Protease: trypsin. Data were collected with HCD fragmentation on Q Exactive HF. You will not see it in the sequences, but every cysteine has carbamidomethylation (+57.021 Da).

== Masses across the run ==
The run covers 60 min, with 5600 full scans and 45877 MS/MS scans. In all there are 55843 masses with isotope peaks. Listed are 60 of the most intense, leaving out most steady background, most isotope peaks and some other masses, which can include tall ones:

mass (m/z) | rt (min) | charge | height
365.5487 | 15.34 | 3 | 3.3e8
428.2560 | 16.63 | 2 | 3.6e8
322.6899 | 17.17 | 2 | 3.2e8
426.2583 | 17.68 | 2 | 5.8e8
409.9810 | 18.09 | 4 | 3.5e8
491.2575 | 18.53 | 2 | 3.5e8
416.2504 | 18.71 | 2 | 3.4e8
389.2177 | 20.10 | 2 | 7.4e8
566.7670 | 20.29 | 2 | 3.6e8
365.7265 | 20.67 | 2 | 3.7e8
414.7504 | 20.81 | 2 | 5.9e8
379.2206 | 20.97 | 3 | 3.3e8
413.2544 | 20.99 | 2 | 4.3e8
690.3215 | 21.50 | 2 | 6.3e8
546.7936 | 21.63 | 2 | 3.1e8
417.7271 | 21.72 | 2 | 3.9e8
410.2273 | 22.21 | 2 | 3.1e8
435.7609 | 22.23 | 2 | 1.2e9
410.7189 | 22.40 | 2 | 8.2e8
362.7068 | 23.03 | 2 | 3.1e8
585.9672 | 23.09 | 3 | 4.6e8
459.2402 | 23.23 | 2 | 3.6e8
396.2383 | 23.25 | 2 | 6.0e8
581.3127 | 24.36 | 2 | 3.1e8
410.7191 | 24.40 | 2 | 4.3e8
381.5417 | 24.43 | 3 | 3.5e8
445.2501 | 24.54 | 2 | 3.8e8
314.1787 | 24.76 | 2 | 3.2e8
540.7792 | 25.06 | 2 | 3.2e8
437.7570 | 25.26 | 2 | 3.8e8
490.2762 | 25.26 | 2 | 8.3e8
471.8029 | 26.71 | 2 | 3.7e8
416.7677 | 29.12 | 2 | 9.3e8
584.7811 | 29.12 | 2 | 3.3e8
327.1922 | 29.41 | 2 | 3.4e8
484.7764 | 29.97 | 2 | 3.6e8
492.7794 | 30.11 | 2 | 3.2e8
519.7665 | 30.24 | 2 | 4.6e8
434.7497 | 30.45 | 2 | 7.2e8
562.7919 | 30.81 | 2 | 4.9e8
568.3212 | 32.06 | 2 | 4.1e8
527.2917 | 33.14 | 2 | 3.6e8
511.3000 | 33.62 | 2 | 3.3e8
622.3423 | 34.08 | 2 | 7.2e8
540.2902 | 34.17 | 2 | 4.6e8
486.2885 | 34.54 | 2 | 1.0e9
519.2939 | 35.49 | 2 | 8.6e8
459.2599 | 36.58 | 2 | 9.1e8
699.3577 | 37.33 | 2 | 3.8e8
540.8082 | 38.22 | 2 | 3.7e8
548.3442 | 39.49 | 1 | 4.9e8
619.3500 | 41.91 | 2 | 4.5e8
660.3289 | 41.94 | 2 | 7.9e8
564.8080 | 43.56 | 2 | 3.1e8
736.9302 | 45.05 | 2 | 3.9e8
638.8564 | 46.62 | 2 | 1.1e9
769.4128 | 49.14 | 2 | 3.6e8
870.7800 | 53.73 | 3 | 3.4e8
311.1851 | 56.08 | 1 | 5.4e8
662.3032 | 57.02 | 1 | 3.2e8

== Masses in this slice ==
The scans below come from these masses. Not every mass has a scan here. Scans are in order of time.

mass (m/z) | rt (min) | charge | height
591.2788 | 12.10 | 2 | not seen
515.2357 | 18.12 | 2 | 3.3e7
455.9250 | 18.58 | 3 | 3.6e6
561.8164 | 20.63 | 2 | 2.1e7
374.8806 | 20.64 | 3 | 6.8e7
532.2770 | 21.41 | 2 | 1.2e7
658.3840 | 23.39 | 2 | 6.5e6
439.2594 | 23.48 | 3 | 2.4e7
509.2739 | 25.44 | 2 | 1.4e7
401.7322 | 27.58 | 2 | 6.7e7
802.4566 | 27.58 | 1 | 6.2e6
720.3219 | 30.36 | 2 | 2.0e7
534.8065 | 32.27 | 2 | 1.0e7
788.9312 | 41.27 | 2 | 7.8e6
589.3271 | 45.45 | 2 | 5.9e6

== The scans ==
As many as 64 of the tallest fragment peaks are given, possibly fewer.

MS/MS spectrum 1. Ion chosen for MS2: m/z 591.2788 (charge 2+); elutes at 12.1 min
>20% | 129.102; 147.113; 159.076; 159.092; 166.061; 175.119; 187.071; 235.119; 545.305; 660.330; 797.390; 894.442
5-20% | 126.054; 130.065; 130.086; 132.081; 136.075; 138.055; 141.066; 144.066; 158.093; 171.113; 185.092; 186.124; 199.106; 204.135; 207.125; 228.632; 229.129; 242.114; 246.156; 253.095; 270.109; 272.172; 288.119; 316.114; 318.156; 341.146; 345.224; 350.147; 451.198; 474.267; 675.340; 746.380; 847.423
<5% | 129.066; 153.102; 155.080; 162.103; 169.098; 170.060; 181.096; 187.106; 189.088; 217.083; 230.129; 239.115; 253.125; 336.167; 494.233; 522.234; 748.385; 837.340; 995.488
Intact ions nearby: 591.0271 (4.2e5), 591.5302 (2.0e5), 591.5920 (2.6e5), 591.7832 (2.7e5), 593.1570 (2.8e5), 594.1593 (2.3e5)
Marked peaks: y1-NH3 at 158.093, a2 at 159.076, internal-VA at 171.113, y1 at 175.119, internal-TP-H2O at 181.096, b2 at 187.071, internal-DT-CO at 189.088, internal-TP at 199.106, internal-PH-CO at 207.125, internal-DT at 217.083, y2-NH3 at 229.129, internal-PH at 235.119, y2 at 246.156, internal-HD at 253.095, b3-H2O at 270.109, b3 at 288.119, internal-DAE at 316.114, internal-TPH-H2O at 318.156, internal-TPH at 336.167, y3 at 345.224, internal-PHD at 350.147, y4 at 474.267, a5 at 494.233, b5 at 522.234, y5 at 545.305, y6 at 660.330, y7 at 797.390, b8 at 837.340, y8 at 894.442, y9 at 995.488
Peptide call: ADTPHDAEVAR
Certainty: very high

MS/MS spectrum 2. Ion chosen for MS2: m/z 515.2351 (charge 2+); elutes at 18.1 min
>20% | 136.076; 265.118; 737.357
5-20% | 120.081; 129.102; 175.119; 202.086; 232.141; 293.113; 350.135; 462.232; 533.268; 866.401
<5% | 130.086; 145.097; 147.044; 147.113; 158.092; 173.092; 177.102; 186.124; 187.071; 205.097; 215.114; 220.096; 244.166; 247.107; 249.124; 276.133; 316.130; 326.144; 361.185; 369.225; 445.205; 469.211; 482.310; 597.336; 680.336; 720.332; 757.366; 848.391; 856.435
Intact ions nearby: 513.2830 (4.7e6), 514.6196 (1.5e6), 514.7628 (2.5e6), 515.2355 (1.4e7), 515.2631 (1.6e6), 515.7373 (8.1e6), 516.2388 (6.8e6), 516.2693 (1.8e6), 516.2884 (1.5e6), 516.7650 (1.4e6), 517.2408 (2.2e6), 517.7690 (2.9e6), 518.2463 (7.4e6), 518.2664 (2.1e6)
Marked peaks: imm. F at 120.081, imm. Y at 136.076, y1-NH3 at 158.092, y1 at 175.119, internal-GF-CO at 177.102, internal-EG at 187.071, internal-GF at 205.097, y2-NH3 at 215.114, y2 at 232.141, a2 at 265.118, internal-GFA at 276.133, b2 at 293.113, b3 at 350.135, y3 at 361.185, y4-NH3 at 445.205, y4 at 462.232, y5 at 533.268, y6 at 680.336, y7-NH3 at 720.332, y7 at 737.357, y8-H2O at 848.391, y8 at 866.401
Peptide call: YEGFATEGR
Certainty: very high
Another precursor seems to contribute: TAVCDIPPR (2+), giving b2 at 173.092, y3 at 369.225, y4 at 482.310, y5 at 597.336, y6 at 757.366, y7 at 856.435

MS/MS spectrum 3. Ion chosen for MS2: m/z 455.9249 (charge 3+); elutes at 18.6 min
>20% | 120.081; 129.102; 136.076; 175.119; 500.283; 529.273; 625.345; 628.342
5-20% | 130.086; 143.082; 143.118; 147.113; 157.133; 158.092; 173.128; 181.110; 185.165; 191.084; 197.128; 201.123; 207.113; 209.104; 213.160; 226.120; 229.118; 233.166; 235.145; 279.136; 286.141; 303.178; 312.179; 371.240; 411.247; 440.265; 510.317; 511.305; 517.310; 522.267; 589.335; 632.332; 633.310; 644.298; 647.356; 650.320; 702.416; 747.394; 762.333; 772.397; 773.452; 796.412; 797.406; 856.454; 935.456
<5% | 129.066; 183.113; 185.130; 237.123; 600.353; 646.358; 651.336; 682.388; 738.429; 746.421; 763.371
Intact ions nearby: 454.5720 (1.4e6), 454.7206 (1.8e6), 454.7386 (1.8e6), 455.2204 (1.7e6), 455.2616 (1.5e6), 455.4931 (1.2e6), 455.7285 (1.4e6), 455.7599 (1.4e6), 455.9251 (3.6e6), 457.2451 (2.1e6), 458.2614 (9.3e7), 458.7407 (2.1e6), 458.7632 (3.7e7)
Marked peaks: y1-NH3 at 158.092, y1 at 175.119, y2 at 312.179, b3 at 371.240, y3 at 411.247, b4 at 500.283, y4 at 510.317, y5 at 625.345, b5 at 628.342, y6 at 738.429, b7 at 856.454
Peptide call: RTLEQIDVVHR
Certainty: very high

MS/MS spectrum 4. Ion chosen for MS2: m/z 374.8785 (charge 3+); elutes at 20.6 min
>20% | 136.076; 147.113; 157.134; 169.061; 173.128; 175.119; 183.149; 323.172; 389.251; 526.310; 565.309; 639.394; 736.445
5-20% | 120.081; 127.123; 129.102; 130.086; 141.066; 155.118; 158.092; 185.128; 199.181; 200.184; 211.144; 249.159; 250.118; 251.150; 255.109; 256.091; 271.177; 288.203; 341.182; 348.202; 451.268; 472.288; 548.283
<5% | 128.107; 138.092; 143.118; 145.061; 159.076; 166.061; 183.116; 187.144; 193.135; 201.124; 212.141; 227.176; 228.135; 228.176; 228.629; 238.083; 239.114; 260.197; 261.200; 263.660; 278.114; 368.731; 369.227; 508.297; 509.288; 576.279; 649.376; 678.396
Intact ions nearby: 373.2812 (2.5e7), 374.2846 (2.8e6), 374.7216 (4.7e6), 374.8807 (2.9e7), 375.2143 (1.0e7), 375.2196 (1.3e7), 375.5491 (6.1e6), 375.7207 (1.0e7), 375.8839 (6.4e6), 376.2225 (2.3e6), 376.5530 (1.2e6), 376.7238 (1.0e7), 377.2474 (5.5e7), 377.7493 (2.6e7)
Marked peaks: y1-NH3 at 158.092, a2 at 159.076, b2-H2O at 169.061, y1 at 175.119, b3-H2O at 256.091, y4^2 at 263.660, y2-NH3 at 271.177, y2 at 288.203, internal-PLH at 348.202, y6^2 at 368.731, y3 at 389.251, y4-H2O at 508.297, y4-NH3 at 509.288, y4 at 526.310, y5 at 639.394, y6 at 736.445
Peptide call: EGSIPLHTLR
Certainty: high

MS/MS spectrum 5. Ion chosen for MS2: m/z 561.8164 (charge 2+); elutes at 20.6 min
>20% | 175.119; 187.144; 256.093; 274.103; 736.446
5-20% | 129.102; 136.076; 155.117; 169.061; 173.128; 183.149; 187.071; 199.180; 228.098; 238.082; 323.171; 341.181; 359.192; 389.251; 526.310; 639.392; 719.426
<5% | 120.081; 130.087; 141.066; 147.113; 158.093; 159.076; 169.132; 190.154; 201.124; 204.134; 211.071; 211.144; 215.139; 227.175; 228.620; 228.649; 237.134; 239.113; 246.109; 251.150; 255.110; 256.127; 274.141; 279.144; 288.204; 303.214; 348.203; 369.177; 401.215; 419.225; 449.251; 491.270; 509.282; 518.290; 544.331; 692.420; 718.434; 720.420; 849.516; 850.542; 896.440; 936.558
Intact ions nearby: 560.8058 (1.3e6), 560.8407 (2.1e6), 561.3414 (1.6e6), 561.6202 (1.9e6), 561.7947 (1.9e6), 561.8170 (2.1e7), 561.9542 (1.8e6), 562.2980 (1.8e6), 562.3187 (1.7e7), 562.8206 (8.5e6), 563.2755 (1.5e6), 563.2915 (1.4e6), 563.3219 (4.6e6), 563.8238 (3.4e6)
The same neutral mass as scan 4, in a different charge state and at about the same time. The peaks in common include that scan's y1, y2, y3, y4, y5 and y6.
Marked peaks: y1-NH3 at 158.093, a2 at 159.076, b2-H2O at 169.061, internal-SI-CO at 173.128, y1 at 175.119, internal-IP-CO at 183.149, b2 at 187.071, internal-TL-CO at 187.144, internal-SI at 201.124, internal-IP at 211.144, internal-TL at 215.139, internal-HT at 239.113, a3 at 246.109, internal-LH at 251.150, b3-H2O at 256.093, b3 at 274.103, y2 at 288.204, internal-PLH at 348.203, b4-H2O at 369.177, y3 at 389.251, internal-PLHT at 449.251, y4-NH3 at 509.282, y4 at 526.310, y5 at 639.392, y6-H2O at 718.434, y6-NH3 at 719.426, y6 at 736.446, y8 at 936.558
Peptide call: EGSIPLHTLR
Certainty: very high

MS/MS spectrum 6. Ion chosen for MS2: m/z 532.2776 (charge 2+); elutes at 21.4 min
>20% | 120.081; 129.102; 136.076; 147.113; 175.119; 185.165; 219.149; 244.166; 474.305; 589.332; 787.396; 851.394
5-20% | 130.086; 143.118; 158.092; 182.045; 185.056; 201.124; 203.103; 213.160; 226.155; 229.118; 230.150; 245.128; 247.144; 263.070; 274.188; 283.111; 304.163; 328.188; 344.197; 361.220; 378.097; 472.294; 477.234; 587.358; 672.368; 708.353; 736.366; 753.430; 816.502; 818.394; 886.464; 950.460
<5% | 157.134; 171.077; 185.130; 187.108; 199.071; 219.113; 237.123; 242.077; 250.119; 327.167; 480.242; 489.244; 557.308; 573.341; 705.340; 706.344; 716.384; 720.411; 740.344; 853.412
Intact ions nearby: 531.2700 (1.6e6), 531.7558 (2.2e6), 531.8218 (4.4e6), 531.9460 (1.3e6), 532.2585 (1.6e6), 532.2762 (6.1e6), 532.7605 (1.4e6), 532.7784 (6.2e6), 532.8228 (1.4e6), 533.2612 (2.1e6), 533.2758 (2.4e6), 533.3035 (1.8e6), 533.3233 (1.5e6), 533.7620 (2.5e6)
Marked peaks: y1-NH3 at 158.092, y1 at 175.119, a2 at 185.165, b2 at 213.160, y2 at 274.188, b3 at 328.188, y3-NH3 at 344.197, y3 at 361.220, internal-DM[Oxidation]D at 378.097, y4 at 474.305, y5 at 589.332, y6-CH4SO at 672.368, y6 at 736.366, y7-CH4SO at 787.396, y7 at 851.394, y8-CH4SO at 886.464, y8 at 950.460
Peptide call: LVDM[Oxidation]DLSVR
Certainty: very high
Another precursor seems to contribute: VFTKPFVPK (2+), giving y1 at 147.113, y2 at 244.166, b2 at 247.144, b5 at 573.341, y5 at 587.358, b6 at 720.411, y7 at 816.502

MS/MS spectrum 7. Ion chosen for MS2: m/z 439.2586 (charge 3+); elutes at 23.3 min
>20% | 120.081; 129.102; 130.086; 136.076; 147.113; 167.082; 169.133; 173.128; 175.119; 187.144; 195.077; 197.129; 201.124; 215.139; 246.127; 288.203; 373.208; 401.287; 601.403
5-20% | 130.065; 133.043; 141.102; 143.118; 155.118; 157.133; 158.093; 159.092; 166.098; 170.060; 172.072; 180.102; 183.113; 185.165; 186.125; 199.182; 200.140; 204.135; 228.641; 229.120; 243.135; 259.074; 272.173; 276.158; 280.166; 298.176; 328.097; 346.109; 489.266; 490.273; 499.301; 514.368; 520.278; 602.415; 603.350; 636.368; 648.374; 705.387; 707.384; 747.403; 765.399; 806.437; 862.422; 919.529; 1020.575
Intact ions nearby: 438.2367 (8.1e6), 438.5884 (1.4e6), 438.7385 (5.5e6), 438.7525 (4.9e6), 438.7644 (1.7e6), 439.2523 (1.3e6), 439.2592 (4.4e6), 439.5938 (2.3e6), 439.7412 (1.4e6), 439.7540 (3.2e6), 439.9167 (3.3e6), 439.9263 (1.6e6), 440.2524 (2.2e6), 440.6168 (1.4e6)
Marked peaks: imm. F at 120.081, y1-H2O at 129.102, y1-NH3 at 130.086, y1 at 147.113, a2 at 169.133, b2 at 197.129, y2 at 276.158, internal-PVT-H2O at 280.166, internal-PVT at 298.176, y3 at 373.208, y4 at 520.278, y5 at 648.374, y6 at 705.387, y7 at 806.437, y8 at 919.529, y9 at 1020.575
Peptide call: VPVTITGKFPEK
Certainty: very high

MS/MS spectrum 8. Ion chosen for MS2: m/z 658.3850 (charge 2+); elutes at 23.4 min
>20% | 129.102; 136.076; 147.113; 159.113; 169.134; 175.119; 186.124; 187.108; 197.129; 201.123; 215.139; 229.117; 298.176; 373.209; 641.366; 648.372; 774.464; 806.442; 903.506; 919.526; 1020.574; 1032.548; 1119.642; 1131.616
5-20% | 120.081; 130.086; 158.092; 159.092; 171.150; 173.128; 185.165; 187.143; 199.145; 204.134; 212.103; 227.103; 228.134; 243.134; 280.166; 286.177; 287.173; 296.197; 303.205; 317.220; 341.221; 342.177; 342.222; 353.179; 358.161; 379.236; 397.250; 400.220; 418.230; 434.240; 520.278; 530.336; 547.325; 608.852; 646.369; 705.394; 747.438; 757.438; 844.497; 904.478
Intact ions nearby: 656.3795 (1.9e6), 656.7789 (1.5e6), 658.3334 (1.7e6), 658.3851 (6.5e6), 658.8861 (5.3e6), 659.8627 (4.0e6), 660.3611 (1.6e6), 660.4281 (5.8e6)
Same neutral mass as scan 7, at another charge and at about the same time. Shared peaks include that scan's y1, y3, y4, y5, y6, y7, y8 and y9.
Marked peaks: imm. F at 120.081, y1-H2O at 129.102, y1-NH3 at 130.086, y1 at 147.113, a2 at 169.134, b2 at 197.129, internal-PVT-H2O at 280.166, internal-TGK at 287.173, b3 at 296.197, internal-PVT at 298.176, y3 at 373.209, b4-H2O at 379.236, b4 at 397.250, internal-TGKF at 434.240, y4 at 520.278, y11^2 at 608.852, y5 at 648.372, y6 at 705.394, y7 at 806.442, y8 at 919.526, y9 at 1020.574, y10 at 1119.642
Peptide call: VPVTITGKFPEK
Certainty: very high

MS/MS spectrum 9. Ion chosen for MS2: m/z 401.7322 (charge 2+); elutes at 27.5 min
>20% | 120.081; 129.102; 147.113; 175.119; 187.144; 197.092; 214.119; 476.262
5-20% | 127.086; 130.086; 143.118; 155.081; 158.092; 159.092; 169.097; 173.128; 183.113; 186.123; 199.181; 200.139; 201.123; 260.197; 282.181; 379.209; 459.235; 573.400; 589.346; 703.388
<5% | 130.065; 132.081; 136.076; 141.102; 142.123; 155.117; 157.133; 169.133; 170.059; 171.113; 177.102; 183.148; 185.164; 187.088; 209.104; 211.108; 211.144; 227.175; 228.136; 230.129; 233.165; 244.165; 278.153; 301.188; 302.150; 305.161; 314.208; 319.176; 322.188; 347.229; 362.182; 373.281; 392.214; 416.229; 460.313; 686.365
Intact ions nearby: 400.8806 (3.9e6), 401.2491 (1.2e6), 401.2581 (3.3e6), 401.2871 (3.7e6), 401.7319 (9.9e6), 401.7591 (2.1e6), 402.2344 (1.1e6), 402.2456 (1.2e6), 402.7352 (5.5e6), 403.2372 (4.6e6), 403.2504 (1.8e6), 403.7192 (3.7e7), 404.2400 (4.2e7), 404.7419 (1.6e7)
Marked peaks: imm. F at 120.081, internal-PG-CO at 127.086, internal-PG at 155.081, y1-NH3 at 158.092, y1 at 175.119, internal-IP-CO at 183.148, a2 at 186.123, b2-NH3 at 197.092, internal-NI-CO at 200.139, internal-IP at 211.144, b2 at 214.119, internal-NI at 228.136, internal-PGF at 302.150, y2-NH3 at 305.161, y2 at 322.188, y3-NH3 at 362.182, y3 at 379.209, y4-NH3 at 459.235, y4 at 476.262, y5 at 589.346, y6-NH3 at 686.365, y6 at 703.388
Peptide call: VNIPGFR
Certainty: very high

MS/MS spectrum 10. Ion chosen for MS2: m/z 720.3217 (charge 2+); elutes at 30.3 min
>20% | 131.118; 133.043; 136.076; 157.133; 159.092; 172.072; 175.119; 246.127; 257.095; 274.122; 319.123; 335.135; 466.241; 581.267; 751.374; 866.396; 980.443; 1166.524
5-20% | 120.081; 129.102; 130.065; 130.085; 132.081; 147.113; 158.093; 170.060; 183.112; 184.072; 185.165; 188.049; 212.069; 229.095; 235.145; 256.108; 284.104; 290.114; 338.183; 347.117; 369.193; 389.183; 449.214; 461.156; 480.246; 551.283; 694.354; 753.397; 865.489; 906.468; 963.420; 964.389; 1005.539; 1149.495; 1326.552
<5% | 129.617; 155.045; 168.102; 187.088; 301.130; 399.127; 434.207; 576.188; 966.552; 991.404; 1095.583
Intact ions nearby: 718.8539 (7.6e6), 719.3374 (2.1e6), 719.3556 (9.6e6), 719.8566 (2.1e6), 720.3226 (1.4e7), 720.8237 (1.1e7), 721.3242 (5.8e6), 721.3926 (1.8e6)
Marked peaks: imm. C(cam) at 133.043, imm. Y at 136.076, y1-NH3 at 158.093, imm. W at 159.092, y1 at 175.119, a2 at 246.127, b2 at 274.122, internal-WN at 301.130, internal-CW-CO at 319.123, y2 at 338.183, internal-CW at 347.117, y3-NH3 at 449.214, y3 at 466.241, internal-CWND at 576.188, y4 at 581.267, y5 at 694.354, y6 at 751.374, y7 at 866.396, y8-NH3 at 963.420, y8 at 980.443, y9-NH3 at 1149.495, y9 at 1166.524, y10 at 1326.552
Peptide call: ICWNDGLDQYR
Certainty: very high

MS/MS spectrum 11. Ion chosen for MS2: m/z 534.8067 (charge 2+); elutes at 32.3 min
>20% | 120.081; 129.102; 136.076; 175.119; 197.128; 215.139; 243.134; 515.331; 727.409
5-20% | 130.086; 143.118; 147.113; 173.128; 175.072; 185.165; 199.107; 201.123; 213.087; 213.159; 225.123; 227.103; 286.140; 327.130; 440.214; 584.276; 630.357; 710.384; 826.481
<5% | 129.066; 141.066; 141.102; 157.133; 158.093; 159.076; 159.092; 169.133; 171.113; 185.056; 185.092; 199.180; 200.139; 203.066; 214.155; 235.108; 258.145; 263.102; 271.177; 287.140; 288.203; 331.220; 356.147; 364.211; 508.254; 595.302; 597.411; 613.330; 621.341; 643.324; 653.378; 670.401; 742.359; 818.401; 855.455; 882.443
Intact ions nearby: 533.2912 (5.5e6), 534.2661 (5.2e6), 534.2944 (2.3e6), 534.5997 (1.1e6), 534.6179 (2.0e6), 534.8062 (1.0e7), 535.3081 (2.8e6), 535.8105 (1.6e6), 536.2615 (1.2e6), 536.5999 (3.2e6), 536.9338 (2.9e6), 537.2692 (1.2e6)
Marked peaks: y1-NH3 at 158.093, internal-VP-CO at 169.133, y1 at 175.119, internal-PD-CO at 185.092, internal-LV-CO at 185.165, internal-VP at 197.128, internal-PD at 213.087, internal-LV at 213.159, a2 at 215.139, b2-H2O at 225.123, b2 at 243.134, y2-NH3 at 271.177, y2 at 288.203, internal-PDN at 327.130, y6^2 at 364.211, internal-PDNL at 440.214, y4 at 515.331, y5-NH3 at 613.330, y5 at 630.357, y6-NH3 at 710.384, y6 at 727.409, y7 at 826.481
Peptide call: ELVPDNLLR
Certainty: very high

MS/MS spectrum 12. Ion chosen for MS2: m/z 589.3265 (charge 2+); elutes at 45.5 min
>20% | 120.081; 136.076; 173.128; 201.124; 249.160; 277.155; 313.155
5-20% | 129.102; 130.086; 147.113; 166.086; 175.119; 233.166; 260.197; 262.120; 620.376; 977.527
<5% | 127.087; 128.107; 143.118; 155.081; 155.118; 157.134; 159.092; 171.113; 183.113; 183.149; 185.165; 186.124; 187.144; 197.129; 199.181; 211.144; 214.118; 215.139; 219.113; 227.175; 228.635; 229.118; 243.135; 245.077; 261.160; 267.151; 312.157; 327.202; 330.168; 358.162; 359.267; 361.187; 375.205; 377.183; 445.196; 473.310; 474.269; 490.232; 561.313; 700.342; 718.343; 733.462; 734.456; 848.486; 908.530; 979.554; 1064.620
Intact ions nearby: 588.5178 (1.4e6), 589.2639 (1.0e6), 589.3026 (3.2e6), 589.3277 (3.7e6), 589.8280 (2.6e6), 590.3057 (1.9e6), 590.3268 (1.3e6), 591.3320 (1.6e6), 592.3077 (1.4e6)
Marked peaks: imm. F at 120.081, y1-H2O at 129.102, y1-NH3 at 130.086, y1 at 147.113, a2 at 173.128, b2-H2O at 183.113, internal-NV-CO at 186.124, b2 at 201.124, internal-NV at 214.118, internal-LE-CO at 215.139, internal-DI at 229.118, internal-IF-CO at 233.166, internal-LE at 243.135, internal-ED at 245.077, y2 at 260.197, internal-IF at 261.160, internal-FN at 262.120, b3-H2O at 312.157, internal-NVL at 327.202, b3 at 330.168, internal-LED at 358.162, y3 at 359.267, internal-FNV at 361.187, internal-IFN at 375.205, b4 at 445.196, y4 at 473.310, internal-IFNV at 474.269, internal-DIFN at 490.232, y5 at 620.376, y6 at 733.462, y7 at 848.486, y8 at 977.527
Peptide call: SLEDIFNVLK
Certainty: very high

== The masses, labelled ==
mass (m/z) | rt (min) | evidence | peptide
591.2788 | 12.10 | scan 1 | ADTPHDAEVAR
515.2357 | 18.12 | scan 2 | YEGFATEGR
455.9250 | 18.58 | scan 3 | RTLEQIDVVHR
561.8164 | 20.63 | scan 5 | EGSIPLHTLR
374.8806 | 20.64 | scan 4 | EGSIPLHTLR
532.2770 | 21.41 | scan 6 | LVDM[Oxidation]DLSVR
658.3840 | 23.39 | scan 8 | VPVTITGKFPEK
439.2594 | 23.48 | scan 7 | VPVTITGKFPEK
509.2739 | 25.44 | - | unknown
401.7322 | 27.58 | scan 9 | VNIPGFR
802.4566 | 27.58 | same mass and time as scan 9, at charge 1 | VNIPGFR
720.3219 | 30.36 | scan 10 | ICWNDGLDQYR
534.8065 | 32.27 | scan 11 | ELVPDNLLR
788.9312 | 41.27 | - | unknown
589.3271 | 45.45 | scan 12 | SLEDIFNVLK